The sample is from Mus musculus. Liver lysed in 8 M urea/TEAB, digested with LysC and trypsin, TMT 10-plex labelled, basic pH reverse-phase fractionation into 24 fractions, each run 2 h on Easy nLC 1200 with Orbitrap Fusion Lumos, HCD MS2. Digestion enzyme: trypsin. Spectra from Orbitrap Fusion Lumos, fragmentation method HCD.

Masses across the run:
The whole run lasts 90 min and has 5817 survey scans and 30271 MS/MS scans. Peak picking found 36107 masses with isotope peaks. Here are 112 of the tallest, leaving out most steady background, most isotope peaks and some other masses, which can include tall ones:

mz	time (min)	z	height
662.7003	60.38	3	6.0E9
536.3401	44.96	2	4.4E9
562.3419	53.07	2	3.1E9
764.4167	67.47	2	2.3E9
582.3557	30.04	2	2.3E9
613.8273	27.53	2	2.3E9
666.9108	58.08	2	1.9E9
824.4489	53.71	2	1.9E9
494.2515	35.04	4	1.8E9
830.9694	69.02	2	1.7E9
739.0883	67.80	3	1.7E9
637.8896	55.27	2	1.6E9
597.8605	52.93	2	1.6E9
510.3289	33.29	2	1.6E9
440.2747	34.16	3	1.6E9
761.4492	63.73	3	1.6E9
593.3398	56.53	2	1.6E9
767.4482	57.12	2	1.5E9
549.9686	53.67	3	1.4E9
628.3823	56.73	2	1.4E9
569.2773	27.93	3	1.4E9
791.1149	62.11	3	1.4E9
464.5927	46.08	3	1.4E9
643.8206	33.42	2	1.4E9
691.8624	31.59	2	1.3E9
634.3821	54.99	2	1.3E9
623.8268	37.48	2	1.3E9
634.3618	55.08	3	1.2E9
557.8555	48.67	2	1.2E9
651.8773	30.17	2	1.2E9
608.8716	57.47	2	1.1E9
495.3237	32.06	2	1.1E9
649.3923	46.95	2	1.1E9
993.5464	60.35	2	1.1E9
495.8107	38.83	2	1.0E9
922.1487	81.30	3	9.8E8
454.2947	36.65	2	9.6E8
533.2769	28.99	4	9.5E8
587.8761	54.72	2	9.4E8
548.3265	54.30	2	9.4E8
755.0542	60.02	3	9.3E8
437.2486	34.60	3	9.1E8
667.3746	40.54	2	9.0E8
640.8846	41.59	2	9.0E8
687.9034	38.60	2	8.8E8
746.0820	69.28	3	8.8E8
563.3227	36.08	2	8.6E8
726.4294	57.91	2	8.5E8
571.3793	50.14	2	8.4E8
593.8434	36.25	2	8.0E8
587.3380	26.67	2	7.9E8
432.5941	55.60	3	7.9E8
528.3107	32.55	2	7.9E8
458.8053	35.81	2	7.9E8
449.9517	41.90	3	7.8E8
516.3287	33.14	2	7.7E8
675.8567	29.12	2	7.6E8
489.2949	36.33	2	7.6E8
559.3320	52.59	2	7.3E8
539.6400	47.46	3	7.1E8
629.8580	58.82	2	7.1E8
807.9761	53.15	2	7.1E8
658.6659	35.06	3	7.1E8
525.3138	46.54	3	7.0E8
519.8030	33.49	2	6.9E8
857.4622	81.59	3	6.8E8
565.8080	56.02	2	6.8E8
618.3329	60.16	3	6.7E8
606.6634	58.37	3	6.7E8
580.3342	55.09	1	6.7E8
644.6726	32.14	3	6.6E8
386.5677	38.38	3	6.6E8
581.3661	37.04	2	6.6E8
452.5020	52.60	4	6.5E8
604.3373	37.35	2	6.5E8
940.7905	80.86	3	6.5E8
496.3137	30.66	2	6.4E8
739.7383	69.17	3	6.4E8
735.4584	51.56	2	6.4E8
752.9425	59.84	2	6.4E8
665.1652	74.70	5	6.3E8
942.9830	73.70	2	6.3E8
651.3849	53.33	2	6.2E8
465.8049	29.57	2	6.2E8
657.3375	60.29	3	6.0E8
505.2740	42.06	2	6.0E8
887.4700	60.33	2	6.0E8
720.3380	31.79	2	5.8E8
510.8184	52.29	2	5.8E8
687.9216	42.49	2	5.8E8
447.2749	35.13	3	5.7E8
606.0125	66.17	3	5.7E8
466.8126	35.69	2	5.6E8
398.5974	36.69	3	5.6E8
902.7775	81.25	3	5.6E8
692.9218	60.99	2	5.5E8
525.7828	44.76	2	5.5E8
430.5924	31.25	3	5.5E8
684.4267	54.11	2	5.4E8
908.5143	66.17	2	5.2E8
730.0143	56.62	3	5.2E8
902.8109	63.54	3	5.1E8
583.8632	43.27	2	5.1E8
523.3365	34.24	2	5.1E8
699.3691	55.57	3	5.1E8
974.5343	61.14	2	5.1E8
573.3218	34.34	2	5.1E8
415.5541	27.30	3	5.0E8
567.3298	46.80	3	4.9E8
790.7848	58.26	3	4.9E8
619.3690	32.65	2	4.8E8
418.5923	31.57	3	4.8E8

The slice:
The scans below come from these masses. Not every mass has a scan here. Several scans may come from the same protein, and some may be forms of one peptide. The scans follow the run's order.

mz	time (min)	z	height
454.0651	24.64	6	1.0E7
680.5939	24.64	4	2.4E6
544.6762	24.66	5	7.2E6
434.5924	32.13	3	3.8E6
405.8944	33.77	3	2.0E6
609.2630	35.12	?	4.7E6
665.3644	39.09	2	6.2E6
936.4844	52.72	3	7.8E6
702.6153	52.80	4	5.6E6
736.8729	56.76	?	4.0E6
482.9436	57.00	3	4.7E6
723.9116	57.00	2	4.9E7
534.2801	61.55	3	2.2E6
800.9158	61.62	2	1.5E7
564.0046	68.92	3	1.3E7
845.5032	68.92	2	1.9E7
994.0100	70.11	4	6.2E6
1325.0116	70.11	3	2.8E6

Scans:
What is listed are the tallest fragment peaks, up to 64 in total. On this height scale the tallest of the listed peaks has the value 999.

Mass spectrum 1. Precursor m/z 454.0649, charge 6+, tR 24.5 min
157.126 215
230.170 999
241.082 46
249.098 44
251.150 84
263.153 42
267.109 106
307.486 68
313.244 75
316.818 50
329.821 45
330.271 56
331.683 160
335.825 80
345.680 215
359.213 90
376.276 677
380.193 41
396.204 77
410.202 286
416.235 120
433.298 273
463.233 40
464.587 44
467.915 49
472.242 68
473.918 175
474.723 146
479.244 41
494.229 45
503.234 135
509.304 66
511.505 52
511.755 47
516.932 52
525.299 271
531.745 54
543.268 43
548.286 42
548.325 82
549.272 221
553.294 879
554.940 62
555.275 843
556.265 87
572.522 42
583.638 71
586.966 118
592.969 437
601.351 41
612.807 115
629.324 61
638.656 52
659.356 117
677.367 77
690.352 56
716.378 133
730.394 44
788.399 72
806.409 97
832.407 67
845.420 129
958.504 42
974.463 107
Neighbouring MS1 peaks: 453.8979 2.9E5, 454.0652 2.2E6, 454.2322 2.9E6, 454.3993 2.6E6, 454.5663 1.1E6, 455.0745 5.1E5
Peak annotations: 230.17 [tag ion]; 249.10 [internal HE-18]; 251.15 [internal LH]; 267.11 [internal HE]; 316.82 [b6^3+]; 335.83 [b7^3+]; 345.68 [b4^2+]; 359.21 [b1]; 376.28 [y1]; 380.19 [internal LHE]; 410.20 [b5^2+]; 416.24 [b2]; 433.30 [y2]; 463.23 [y6-18^2+]; 472.24 [y6^2+]; 473.92 [b9^3+]; 474.72 [b6^2+]; 494.23 [b7-18^2+]; 503.23 [b7^2+]; 516.93 [b10^3+]; 525.30 [a3]; 531.75 [b8^2+]; 548.33 [y3]; 553.29 [b3]; 555.28 [b11^3+]; 592.97 [b12^3+]; 601.35 [internal EGGK[+229.1629]]; 638.66 [b13^3+]; 659.36 [y4-18]; 677.37 [y4]; 690.35 [b4]; 788.40 [y5-18]; 806.41 [y5]; 832.41 [b11^2+]
Best candidate: [+229.1629]-EGHHEEGGK[+229.1629]EDLHEEDGK[+229.1629]
Est. probability: 99%
Protein: High mobility group nucleosome-binding domain-containing protein 5 (Hmgn5, Q9JL35)

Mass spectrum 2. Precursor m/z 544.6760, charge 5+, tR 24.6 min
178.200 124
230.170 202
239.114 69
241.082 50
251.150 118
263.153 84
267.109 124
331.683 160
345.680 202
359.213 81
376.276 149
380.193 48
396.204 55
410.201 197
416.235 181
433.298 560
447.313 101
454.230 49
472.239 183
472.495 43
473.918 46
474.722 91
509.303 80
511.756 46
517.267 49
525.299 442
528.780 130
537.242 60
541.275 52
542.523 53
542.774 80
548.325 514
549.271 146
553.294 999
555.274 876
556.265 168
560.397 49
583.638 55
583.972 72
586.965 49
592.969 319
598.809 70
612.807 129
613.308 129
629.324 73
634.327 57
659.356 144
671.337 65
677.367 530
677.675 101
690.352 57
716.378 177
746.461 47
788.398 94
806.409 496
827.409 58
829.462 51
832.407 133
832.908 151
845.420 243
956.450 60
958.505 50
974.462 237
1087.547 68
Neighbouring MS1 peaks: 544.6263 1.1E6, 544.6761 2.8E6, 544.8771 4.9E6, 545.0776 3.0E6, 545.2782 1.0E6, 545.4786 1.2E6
The same neutral mass as scan 1, in a different charge state and at about the same time. Shared peaks include that scan's b11^3+, b12^3+, y1, y2, y3, y4, y5 and y6^2+.
Peak annotations: 230.17 [tag ion]; 239.11 [internal HE-28]; 251.15 [internal LH]; 267.11 [internal HE]; 345.68 [b4^2+]; 359.21 [b1]; 376.28 [y1]; 380.19 [internal LHE]; 410.20 [b5^2+]; 416.24 [b2]; 433.30 [y2]; 472.24 [y6^2+]; 473.92 [b9^3+]; 474.72 [b6^2+]; 525.30 [a3]; 528.78 [y7^2+]; 541.28 [precursor-17^5+]; 548.33 [y3]; 553.29 [b3]; 555.27 [b11^3+]; 592.97 [b12^3+]; 634.33 [y13^3+]; 659.36 [y4-18]; 677.37 [y4]; 690.35 [b4]; 788.40 [y5-18]; 806.41 [y5]; 832.41 [b11^2+]; 832.91 [b11^2+ isotope]
Best candidate: [+229.1629]-EGHHEEGGK[+229.1629]EDLHEEDGK[+229.1629]
Est. probability: 99%
Protein: High mobility group nucleosome-binding domain-containing protein 5 (Hmgn5, Q9JL35)

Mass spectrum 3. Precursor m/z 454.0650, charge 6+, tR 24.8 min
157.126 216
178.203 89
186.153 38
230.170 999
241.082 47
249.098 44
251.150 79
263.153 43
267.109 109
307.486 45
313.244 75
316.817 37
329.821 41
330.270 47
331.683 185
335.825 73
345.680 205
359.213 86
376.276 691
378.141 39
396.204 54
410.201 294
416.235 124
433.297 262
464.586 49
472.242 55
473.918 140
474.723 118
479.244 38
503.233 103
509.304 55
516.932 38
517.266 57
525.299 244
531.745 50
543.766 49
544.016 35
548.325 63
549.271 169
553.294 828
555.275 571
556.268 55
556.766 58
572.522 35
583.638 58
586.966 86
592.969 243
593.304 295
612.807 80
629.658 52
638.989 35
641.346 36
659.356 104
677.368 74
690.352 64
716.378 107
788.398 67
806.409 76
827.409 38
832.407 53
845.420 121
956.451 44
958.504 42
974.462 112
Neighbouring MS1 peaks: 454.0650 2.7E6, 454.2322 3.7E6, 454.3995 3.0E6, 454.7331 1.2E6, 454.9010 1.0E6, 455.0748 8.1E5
The same precursor as scan 1 and at about the same time. Shared peaks include that scan's b11^3+, b12^3+, y1, y2, y3, y4, y5 and y6^2+.
Peak annotations: 230.17 [tag ion]; 249.10 [internal HE-18]; 251.15 [internal LH]; 267.11 [internal HE]; 316.82 [b6^3+]; 335.83 [b7^3+]; 345.68 [b4^2+]; 359.21 [b1]; 376.28 [y1]; 410.20 [b5^2+]; 416.24 [b2]; 433.30 [y2]; 472.24 [y6^2+]; 473.92 [b9^3+]; 474.72 [b6^2+]; 503.23 [b7^2+]; 516.93 [b10^3+]; 517.27 [b10^3+ isotope]; 525.30 [a3]; 531.75 [b8^2+]; 548.33 [y3]; 553.29 [b3]; 555.28 [b11^3+]; 592.97 [b12^3+]; 593.30 [b12^3+ isotope]; 659.36 [y4-18]; 677.37 [y4]; 690.35 [b4]; 788.40 [y5-18]; 806.41 [y5]; 832.41 [b11^2+]
Best candidate: [+229.1629]-EGHHEEGGK[+229.1629]EDLHEEDGK[+229.1629]
Est. probability: 99%
Protein: High mobility group nucleosome-binding domain-containing protein 5 (Hmgn5, Q9JL35)

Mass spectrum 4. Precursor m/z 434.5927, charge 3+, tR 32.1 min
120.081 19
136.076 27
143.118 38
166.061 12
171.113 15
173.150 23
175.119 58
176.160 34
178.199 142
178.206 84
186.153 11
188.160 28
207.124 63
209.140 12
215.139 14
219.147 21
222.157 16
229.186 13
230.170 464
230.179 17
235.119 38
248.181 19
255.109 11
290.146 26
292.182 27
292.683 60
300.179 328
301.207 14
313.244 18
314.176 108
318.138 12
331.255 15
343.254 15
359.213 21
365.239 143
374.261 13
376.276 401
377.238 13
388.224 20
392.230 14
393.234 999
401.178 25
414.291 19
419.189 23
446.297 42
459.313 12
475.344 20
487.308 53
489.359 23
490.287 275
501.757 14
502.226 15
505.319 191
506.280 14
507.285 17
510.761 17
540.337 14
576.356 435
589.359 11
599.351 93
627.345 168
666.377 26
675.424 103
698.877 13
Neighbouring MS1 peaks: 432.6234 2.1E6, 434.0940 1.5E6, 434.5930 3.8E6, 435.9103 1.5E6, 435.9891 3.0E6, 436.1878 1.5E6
Peak annotations: 136.08 [immonium Y]; 143.12 [internal VA-28]; 171.11 [internal VA]; 207.12 [internal PH-28]; 230.17 [tag ion]; 235.12 [internal PH]; 314.18 [b3^2+]; 365.24 [a1]; 376.28 [y1]; 393.23 [b1]; 487.31 [y2-18]; 490.29 [b2]; 505.32 [y2]; 576.36 [y3]; 599.35 [a3]; 627.35 [b3]; 675.42 [y4]
Best candidate: [+229.1629]-YPHVAEK[+229.1629]
Est. probability: 99%
Protein: Cytochrome P450 2B19 (Cyp2b19, O55071)

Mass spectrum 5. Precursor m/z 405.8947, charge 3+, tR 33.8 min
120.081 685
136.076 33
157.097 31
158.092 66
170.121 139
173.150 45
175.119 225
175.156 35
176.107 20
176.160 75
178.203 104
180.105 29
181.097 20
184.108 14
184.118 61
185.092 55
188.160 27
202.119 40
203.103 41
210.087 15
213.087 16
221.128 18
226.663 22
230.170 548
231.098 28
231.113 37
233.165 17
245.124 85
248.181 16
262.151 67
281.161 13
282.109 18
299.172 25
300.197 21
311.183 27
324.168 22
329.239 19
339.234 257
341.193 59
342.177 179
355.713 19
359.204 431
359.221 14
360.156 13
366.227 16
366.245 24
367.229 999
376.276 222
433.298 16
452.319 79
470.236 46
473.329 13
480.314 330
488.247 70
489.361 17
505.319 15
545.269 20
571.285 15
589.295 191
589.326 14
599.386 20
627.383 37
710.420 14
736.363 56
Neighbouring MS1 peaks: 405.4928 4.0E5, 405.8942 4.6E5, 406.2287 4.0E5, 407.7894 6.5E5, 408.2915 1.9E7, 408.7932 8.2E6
Peak annotations: 120.08 [immonium F]; 157.10 [internal PS-28]; 158.09 [y1-17]; 175.12 [y1]; 180.11 [y3^2+]; 184.12 [b1^2+]; 185.09 [internal PS]; 203.10 [internal TE-28]; 213.09 [internal TE-18]; 230.17 [tag ion]; 231.10 [internal TE]; 245.12 [y2-17]; 262.15 [y2]; 339.23 [a1]; 341.19 [y3-18]; 342.18 [y3-17]; 355.71 [b4-18^2+]; 359.20 [y3]; 367.23 [b1]; 452.32 [a2]; 470.24 [y4-18]; 480.31 [b2]; 488.25 [y4]; 571.29 [y5-18]; 589.30 [y5]; 599.39 [a3]; 627.38 [b3]; 710.42 [b4-18]; 736.36 [y6]
Best candidate: [+229.1629]-HLFTEPSR
Est. probability: 99%
Protein: Transmembrane protein 135 (Tmem135, Q9CYV5)

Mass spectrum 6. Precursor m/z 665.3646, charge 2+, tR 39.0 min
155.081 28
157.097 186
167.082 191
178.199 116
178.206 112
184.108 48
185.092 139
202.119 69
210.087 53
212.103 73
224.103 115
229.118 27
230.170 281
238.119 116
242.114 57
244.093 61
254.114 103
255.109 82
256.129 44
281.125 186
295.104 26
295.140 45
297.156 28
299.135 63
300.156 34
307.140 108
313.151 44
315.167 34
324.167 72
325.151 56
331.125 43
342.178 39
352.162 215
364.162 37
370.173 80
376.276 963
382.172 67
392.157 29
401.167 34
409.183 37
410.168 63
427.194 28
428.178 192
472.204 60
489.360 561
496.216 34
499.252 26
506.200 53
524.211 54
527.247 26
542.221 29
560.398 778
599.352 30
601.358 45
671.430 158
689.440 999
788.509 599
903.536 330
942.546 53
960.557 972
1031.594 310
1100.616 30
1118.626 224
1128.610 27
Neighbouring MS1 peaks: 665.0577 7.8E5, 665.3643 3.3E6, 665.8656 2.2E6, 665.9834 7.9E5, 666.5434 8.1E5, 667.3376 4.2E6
Peak annotations: 155.08 [internal GP]; 157.10 [internal PS-28]; 167.08 [internal PS-18]; 184.11 [a3]; 185.09 [internal PS]; 212.10 [b3]; 224.10 [internal GPS-18]; 229.12 [internal VE]; 230.17 [tag ion]; 238.12 [internal PSA-18]; 242.11 [internal GPS]; 244.09 [internal AGD]; 256.13 [internal PSA]; 281.13 [b4-18]; 299.14 [b4]; 300.16 [internal VEA]; 313.15 [internal GPSA]; 331.13 [internal SAGD]; 342.18 [a5]; 352.16 [b5-18]; 370.17 [b5]; 376.28 [y1]; 401.17 [internal GDVE]; 409.18 [b6-18]; 427.19 [b6]; 428.18 [internal PSAGD]; 489.36 [y2]; 524.21 [b7-18]; 527.25 [internal PSAGDV]; 542.22 [b7]; 560.40 [y3]; 671.43 [y4-18]; 689.44 [y4]; 788.51 [y5]; 903.54 [y6]; 942.55 [y7-18]; 960.56 [y7]; 1031.59 [y8]; 1100.62 [y9-18]; 1118.63 [y9]
Best candidate: GGPSAGDVEAIK[+229.1629]
Est. probability: 99%
Protein: U2 small nuclear ribonucleoprotein A' (Snrpa1, P57784)

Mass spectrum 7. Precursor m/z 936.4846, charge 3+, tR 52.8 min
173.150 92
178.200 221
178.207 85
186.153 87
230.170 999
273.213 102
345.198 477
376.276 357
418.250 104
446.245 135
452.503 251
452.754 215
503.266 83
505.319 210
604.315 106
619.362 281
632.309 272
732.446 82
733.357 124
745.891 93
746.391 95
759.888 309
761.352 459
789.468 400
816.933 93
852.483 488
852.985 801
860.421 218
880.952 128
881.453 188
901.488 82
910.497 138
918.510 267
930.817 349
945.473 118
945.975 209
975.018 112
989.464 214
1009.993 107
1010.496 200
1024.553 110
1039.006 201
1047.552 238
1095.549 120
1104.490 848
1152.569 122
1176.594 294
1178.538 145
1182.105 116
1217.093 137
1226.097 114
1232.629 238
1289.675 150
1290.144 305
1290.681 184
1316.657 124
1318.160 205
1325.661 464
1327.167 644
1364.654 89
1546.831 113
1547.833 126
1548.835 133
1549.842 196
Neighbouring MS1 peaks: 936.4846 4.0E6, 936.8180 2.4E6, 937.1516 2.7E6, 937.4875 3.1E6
Peak annotations: 230.17 [tag ion]; 345.20 [b1]; 376.28 [y1]; 418.25 [a2]; 446.25 [b2]; 503.27 [b3]; 505.32 [y2]; 604.32 [a4]; 619.36 [y3]; 632.31 [b4]; 732.45 [y4]; 733.36 [a5]; 759.89 [b10^2+]; 761.35 [b5]; 789.47 [y5]; 852.48 [y11^2+]; 852.99 [y11^2+ isotope]; 860.42 [b6]; 880.95 [b12^2+]; 881.45 [b12^2+ isotope]; 901.49 [y6-17]; 918.51 [y6]; 930.82 [precursor-17^3+]; 945.47 [b13^2+]; 945.98 [b13^2+ isotope]; 989.46 [b7]; 1009.99 [b14^2+]; 1010.50 [b14^2+ isotope]; 1047.55 [y7]; 1104.49 [b8]; 1176.59 [y8]; 1289.68 [y9]; 1290.68 [y9 isotope]
Best candidate: [+229.1629]-DTGEEVEDGK[+229.1629]IEEEGLNEK[+229.1629]
Est. probability: 99%
Protein: High mobility group nucleosome-binding domain-containing protein 5 (Hmgn5, Q9JL35)

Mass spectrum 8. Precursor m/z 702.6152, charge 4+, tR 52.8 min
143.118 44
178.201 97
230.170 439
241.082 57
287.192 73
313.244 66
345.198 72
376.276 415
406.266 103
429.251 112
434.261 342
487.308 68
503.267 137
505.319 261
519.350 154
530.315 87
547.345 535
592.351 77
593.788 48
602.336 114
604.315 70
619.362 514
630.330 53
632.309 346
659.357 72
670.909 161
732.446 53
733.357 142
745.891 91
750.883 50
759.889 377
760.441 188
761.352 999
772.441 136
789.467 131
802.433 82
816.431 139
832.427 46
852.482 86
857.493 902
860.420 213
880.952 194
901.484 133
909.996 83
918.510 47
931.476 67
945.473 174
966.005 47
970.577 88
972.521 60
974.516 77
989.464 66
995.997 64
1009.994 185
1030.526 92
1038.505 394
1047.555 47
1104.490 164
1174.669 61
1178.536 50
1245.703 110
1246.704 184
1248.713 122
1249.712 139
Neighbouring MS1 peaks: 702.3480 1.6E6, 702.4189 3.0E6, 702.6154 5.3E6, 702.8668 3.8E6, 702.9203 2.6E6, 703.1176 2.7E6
Same neutral mass as scan 7, in a different charge state and at about the same time. Shared peaks include scan 7's y1, y2, y3, y4, y5, y6, y7 and y11^2+.
Peak annotations: 230.17 [tag ion]; 345.20 [b1]; 376.28 [y1]; 487.31 [y2-18]; 503.27 [b3]; 505.32 [y2]; 530.32 [internal DGK[+229.1629]]; 602.34 [y3-17]; 604.32 [a4]; 619.36 [y3]; 632.31 [b4]; 659.36 [internal EDGK[+229.1629]]; 732.45 [y4]; 733.36 [a5]; 750.88 [b10-18^2+]; 759.89 [b10^2+]; 761.35 [b5]; 772.44 [y5-17]; 789.47 [y5]; 816.43 [b11^2+]; 832.43 [a6]; 852.48 [y11^2+]; 860.42 [b6]; 880.95 [b12^2+]; 901.48 [y6-17]; 910.00 [y12^2+]; 918.51 [y6]; 945.47 [b13^2+]; 966.01 [y13-17^2+]; 974.52 [y13^2+]; 989.46 [b7]; 1009.99 [b14^2+]; 1030.53 [y7-17]; 1038.51 [b15^2+]; 1047.56 [y7]; 1104.49 [b8]
Best candidate: [+229.1629]-DTGEEVEDGK[+229.1629]IEEEGLNEK[+229.1629]
Est. probability: 99%
Protein: High mobility group nucleosome-binding domain-containing protein 5 (Hmgn5, Q9JL35)

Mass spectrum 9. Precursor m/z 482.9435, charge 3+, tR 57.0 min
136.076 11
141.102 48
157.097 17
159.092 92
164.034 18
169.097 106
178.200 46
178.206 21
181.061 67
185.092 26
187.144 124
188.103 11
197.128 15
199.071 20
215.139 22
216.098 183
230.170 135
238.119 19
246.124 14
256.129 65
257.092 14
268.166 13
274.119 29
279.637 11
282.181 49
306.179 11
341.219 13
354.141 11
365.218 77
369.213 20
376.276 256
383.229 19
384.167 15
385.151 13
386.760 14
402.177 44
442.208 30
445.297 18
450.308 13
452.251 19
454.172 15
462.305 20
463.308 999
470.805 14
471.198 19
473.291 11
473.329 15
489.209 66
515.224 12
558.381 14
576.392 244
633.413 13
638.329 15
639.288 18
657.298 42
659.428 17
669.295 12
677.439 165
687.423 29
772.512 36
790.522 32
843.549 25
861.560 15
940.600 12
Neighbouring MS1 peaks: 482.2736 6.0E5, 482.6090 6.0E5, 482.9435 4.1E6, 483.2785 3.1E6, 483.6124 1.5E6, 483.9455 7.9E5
Peak annotations: 141.10 [internal PA-28]; 157.10 [internal SP-28]; 159.09 [immonium W]; 169.10 [internal PA]; 185.09 [internal SP]; 187.14 [internal LT-28]; 188.10 [a2]; 197.13 [internal LT-18]; 199.07 [b2-17]; 215.14 [internal LT]; 216.10 [b2]; 230.17 [tag ion]; 238.12 [internal SPA-18]; 246.12 [internal WS-28]; 256.13 [internal SPA]; 274.12 [internal WS]; 282.18 [internal PAL]; 369.21 [internal SPAL]; 376.28 [y1]; 383.23 [internal PALT]; 384.17 [b3-18]; 385.15 [b3-17]; 386.76 [y5-18^2+]; 402.18 [b3]; 442.21 [internal WSPA]; 445.30 [y2-18]; 463.31 [y2]; 470.81 [y7-18^2+]; 471.20 [b4-18]; 489.21 [b4]; 558.38 [y3-18]; 576.39 [y3]; 639.29 [b6-18]; 657.30 [b6]; 659.43 [y4-18]; 677.44 [y4]; 772.51 [y5-18]; 790.52 [y5]; 843.55 [y6-18]; 861.56 [y6]; 940.60 [y7-18]
Best candidate: SQWSPALTISK[+229.1629]
Est. probability: 99%
Protein: Ubiquitin-conjugating enzyme E2 D2 (Ube2d2, P62838) (or a close relative)

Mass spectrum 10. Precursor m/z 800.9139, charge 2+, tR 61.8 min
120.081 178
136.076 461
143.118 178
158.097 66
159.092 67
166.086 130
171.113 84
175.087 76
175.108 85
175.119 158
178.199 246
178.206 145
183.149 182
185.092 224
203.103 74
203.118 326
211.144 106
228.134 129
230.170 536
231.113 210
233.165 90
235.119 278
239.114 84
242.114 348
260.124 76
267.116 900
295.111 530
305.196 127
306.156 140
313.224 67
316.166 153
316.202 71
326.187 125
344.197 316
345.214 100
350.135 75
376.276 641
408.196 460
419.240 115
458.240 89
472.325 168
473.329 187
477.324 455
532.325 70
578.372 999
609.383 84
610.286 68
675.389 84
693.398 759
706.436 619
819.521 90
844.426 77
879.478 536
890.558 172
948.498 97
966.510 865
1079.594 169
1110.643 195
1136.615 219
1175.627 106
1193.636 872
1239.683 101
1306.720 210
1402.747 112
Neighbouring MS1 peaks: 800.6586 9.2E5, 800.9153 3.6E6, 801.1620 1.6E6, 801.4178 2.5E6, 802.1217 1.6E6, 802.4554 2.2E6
Peak annotations: 120.08 [immonium F]; 143.12 [internal IG-28]; 159.09 [immonium W]; 171.11 [internal IG]; 175.11 [internal TT-28]; 185.09 [internal TT-18]; 203.10 [internal TT]; 228.13 [internal IGG]; 230.17 [tag ion]; 231.11 [b2-64]; 267.12 [a2]; 295.11 [b2]; 344.20 [b3-64]; 376.28 [y1]; 408.20 [b3]; 458.24 [b5-64]; 477.32 [y2]; 578.37 [y3]; 675.39 [y4-18]; 693.40 [y4]; 879.48 [y5]; 948.50 [y6-18]; 966.51 [y6]; 1079.59 [y7]; 1136.62 [y8]; 1175.63 [y9-18]; 1193.64 [y9]; 1306.72 [y10]
Best candidate: M[+15.9949]FIGGLSWDTTK[+229.1629]
Est. probability: 99%
Protein: Heterogeneous nuclear ribonucleoprotein D0 (Hnrnpd, Q60668)

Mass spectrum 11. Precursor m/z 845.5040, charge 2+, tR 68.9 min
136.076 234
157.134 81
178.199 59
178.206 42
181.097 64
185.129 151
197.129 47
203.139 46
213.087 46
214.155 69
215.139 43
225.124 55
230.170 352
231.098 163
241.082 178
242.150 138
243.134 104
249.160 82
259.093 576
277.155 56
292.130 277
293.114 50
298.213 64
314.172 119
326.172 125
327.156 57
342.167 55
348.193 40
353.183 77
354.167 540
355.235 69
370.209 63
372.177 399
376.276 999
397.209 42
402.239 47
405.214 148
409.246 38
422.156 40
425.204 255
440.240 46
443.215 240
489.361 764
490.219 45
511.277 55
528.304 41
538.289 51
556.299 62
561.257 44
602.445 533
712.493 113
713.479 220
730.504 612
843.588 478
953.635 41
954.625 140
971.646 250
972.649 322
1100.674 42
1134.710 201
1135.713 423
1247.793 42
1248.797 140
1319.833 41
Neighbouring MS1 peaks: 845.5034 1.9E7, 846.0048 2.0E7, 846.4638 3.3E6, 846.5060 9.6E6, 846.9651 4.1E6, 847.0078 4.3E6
Peak annotations: 136.08 [immonium Y]; 157.13 [internal LA-28]; 185.13 [internal LA]; 214.16 [internal QI-28]; 215.14 [internal EL-28]; 225.12 [internal EL-18]; 230.17 [tag ion]; 231.10 [a2]; 241.08 [b2-18]; 242.15 [internal QI]; 243.13 [internal EL]; 249.16 [internal LY-28]; 259.09 [b2]; 277.16 [internal LY]; 292.13 [internal YQ]; 298.21 [internal LAL]; 314.17 [internal ELA]; 348.19 [internal ALY]; 354.17 [b3-18]; 355.24 [internal IQL]; 370.21 [internal QIQ]; 372.18 [b3]; 376.28 [y1]; 405.21 [internal LYQ]; 425.20 [b4-18]; 443.22 [b4]; 489.36 [y2]; 528.30 [a5]; 538.29 [b5-18]; 556.30 [b5]; 602.45 [y3]; 712.49 [y4-18]; 713.48 [y4-17]; 730.50 [y4]; 843.59 [y5]; 954.63 [y6-17]; 971.65 [y6]; 1134.71 [y7]; 1247.79 [y8]
Best candidate: EELALYQIQLLK[+229.1629]
Est. probability: 99%
Protein: Bifunctional coenzyme A synthase (Coasy, Q9DBL7)

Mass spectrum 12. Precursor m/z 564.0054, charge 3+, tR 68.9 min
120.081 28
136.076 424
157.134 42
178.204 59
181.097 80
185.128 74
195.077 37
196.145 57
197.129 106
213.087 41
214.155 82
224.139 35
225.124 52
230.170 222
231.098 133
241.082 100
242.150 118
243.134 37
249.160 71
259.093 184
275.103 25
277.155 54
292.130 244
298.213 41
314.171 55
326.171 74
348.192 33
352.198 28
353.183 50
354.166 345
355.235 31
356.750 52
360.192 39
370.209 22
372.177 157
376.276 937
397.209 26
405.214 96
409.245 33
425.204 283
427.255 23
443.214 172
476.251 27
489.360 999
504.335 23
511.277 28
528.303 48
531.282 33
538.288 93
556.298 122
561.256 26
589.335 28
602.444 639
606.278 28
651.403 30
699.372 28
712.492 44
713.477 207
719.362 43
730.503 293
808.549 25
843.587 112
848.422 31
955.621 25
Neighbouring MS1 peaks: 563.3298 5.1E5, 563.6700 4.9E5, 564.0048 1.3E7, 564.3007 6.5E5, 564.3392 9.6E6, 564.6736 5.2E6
The same neutral mass as scan 11, in a different charge state and at about the same time. Shared peaks include that scan's b3, b4, b5, y1, y2, y3, y4 and y5.
Peak annotations: 136.08 [immonium Y]; 157.13 [internal LA-28]; 185.13 [internal LA]; 214.16 [internal QI-28]; 225.12 [internal EL-18]; 230.17 [tag ion]; 231.10 [a2]; 241.08 [b2-18]; 242.15 [internal QI]; 243.13 [internal EL]; 249.16 [internal LY-28]; 259.09 [b2]; 277.16 [internal LY]; 292.13 [internal YQ]; 298.21 [internal LAL]; 314.17 [internal ELA]; 348.19 [internal ALY]; 354.17 [b3-18]; 355.24 [internal IQL]; 370.21 [internal QIQ]; 372.18 [b3]; 376.28 [y1]; 405.21 [internal LYQ]; 425.20 [b4-18]; 427.26 [internal ELAL]; 443.21 [b4]; 476.25 [internal ALYQ]; 489.36 [y2]; 528.30 [a5]; 538.29 [b5-18]; 556.30 [b5]; 602.44 [y3]; 651.40 [y9-17^2+]; 712.49 [y4-18]; 713.48 [y4-17]; 719.36 [b6]; 730.50 [y4]; 843.59 [y5]
Best candidate: EELALYQIQLLK[+229.1629]
Est. probability: 99%
Protein: Bifunctional coenzyme A synthase (Coasy, Q9DBL7)

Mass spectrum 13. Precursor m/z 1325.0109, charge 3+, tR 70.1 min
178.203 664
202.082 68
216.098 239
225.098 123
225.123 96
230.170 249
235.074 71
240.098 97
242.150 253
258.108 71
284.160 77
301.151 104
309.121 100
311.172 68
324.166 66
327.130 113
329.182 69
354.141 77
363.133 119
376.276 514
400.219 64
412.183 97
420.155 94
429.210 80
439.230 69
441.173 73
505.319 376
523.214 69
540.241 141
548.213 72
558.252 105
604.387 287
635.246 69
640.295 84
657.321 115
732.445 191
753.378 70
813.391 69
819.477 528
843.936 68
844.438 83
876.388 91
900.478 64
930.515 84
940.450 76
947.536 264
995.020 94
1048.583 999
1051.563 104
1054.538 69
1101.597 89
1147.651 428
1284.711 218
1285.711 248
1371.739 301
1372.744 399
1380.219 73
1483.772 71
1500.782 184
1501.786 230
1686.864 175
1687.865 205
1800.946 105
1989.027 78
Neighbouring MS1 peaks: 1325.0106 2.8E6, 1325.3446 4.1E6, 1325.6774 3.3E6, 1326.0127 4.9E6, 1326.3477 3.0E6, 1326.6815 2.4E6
Peak annotations: 202.08 [internal SN]; 216.10 [internal QS]; 225.10 [internal SH]; 225.12 [b2-17]; 230.17 [tag ion]; 235.07 [internal M[+15.9949]S]; 240.10 [internal EQ-18]; 242.15 [b2]; 258.11 [internal EQ]; 301.15 [internal SNV]; 311.17 [b3-18]; 324.17 [internal SHV]; 329.18 [b3]; 354.14 [internal ESH]; 363.13 [internal SQM[+15.9949]]; 376.28 [y1]; 400.22 [internal SNVV]; 420.16 [internal QM[+15.9949]SG]; 429.21 [internal LWE]; 439.23 [b4-18]; 505.32 [y2]; 604.39 [y3]; 732.45 [y4]; 819.48 [y5]; 843.94 [y12^2+]; 844.44 [y12^2+ isotope]; 876.39 [b8]; 900.48 [y13^2+]; 930.52 [y6-17]; 940.45 [b9-64]; 947.54 [y6]; 1048.58 [y7]; 1147.65 [y8]; 1284.71 [y9]; 1285.71 [y9 isotope]; 1371.74 [y10]; 1372.74 [y10 isotope]; 1500.78 [y11]; 1501.79 [y11 isotope]; 1686.86 [y12]; 1687.87 [y12 isotope]
Best candidate: LQSQM[+15.9949]SGQQLVEQSNVVLSTLWESHVTQSQVEK[+229.1629]
Est. probability: 99%
Protein: Bifunctional coenzyme A synthase (Coasy, Q9DBL7)

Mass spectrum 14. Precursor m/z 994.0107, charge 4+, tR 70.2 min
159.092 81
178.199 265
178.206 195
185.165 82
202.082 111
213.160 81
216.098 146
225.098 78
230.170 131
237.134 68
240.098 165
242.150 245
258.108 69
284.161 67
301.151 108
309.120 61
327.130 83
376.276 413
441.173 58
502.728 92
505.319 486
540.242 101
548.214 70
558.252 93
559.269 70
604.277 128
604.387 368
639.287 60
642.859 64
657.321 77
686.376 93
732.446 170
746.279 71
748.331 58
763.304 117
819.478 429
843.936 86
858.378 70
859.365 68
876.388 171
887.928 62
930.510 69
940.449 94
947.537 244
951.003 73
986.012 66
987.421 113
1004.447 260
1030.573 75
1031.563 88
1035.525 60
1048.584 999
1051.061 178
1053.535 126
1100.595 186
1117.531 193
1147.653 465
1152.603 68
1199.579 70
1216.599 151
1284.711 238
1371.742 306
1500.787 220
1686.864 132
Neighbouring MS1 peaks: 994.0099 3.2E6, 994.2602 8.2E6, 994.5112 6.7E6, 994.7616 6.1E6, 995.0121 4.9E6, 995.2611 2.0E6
The same neutral mass as scan 13, at another charge and at about the same time. Recurring here: that scan's y6, y7, y8, y9, y10, y11, y12 and y12^2+.
Peak annotations: 159.09 [immonium W]; 185.17 [internal LV-28]; 202.08 [internal SN]; 213.16 [internal LV]; 216.10 [internal QS]; 225.10 [internal SH]; 230.17 [tag ion]; 237.13 [internal HV]; 240.10 [internal EQ-18]; 242.15 [b2]; 258.11 [internal EQ]; 301.15 [internal SNV]; 376.28 [y1]; 505.32 [y2]; 604.28 [b5]; 604.39 [y3]; 642.86 [y9^2+]; 686.38 [y10^2+]; 732.45 [y4]; 748.33 [b7]; 819.48 [y5]; 843.94 [y12^2+]; 858.38 [b8-18]; 859.37 [b8-17]; 876.39 [b8]; 930.51 [y6-17]; 940.45 [b9-64]; 947.54 [y6]; 951.00 [y14^2+]; 986.01 [y15-17^2+]; 987.42 [b9-17]; 1004.45 [b9]; 1030.57 [y7-18]; 1031.56 [y7-17]; 1048.58 [y7]; 1051.06 [y16^2+]; 1053.54 [b10-64]; 1100.60 [y17^2+]; 1117.53 [b10]; 1147.65 [y8]; 1152.60 [b11-64]; 1199.58 [b11-17]; 1216.60 [b11]; 1284.71 [y9]; 1371.74 [y10]; 1500.79 [y11]; 1686.86 [y12]
Best candidate: LQSQM[+15.9949]SGQQLVEQSNVVLSTLWESHVTQSQVEK[+229.1629]
Est. probability: 99%
Protein: Bifunctional coenzyme A synthase (Coasy, Q9DBL7)

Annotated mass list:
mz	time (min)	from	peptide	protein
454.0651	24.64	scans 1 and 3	[+229.1629]-EGHHEEGGK[+229.1629]EDLHEEDGK[+229.1629]	Hmgn5
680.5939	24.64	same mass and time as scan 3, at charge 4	[+229.1629]-EGHHEEGGK[+229.1629]EDLHEEDGK[+229.1629]	Hmgn5
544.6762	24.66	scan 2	[+229.1629]-EGHHEEGGK[+229.1629]EDLHEEDGK[+229.1629]	Hmgn5
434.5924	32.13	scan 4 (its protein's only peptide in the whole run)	[+229.1629]-YPHVAEK[+229.1629]	Cyp2b19 (rests on one peptide)
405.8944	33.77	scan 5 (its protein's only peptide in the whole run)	[+229.1629]-HLFTEPSR	Tmem135 (rests on one peptide)
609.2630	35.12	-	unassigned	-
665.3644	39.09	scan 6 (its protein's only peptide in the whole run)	GGPSAGDVEAIK[+229.1629]	Snrpa1 (rests on one peptide)
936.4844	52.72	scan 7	[+229.1629]-DTGEEVEDGK[+229.1629]IEEEGLNEK[+229.1629]	Hmgn5
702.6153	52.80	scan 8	[+229.1629]-DTGEEVEDGK[+229.1629]IEEEGLNEK[+229.1629]	Hmgn5
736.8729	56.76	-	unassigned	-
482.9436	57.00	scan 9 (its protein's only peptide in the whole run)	SQWSPALTISK[+229.1629]	Ube2d2 (or a close relative) (rests on one peptide)
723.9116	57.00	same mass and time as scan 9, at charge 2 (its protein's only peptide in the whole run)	SQWSPALTISK[+229.1629]	Ube2d2 (or a close relative) (rests on one peptide)
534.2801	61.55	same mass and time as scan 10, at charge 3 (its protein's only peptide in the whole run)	M[+15.9949]FIGGLSWDTTK[+229.1629]	Hnrnpd (rests on one peptide)
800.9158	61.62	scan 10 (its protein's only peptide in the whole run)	M[+15.9949]FIGGLSWDTTK[+229.1629]	Hnrnpd (rests on one peptide)
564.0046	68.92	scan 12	EELALYQIQLLK[+229.1629]	Coasy
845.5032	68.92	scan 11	EELALYQIQLLK[+229.1629]	Coasy
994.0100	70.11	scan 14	LQSQM[+15.9949]SGQQLVEQSNVVLSTLWESHVTQSQVEK[+229.1629]	Coasy
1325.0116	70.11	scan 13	LQSQM[+15.9949]SGQQLVEQSNVVLSTLWESHVTQSQVEK[+229.1629]	Coasy

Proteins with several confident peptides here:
- Scans 1, 2, 3, 7 and 8: 2 peptides of High mobility group nucleosome-binding domain-containing protein 5 (Hmgn5, Q9JL35). These scans cover residues 143-161 and 336-353 of its 406 residues.
- Scans 11, 12, 13 and 14: 2 peptides of Bifunctional coenzyme A synthase (Coasy, Q9DBL7). These scans cover residues 307-318 and 514-546 of its 563 residues.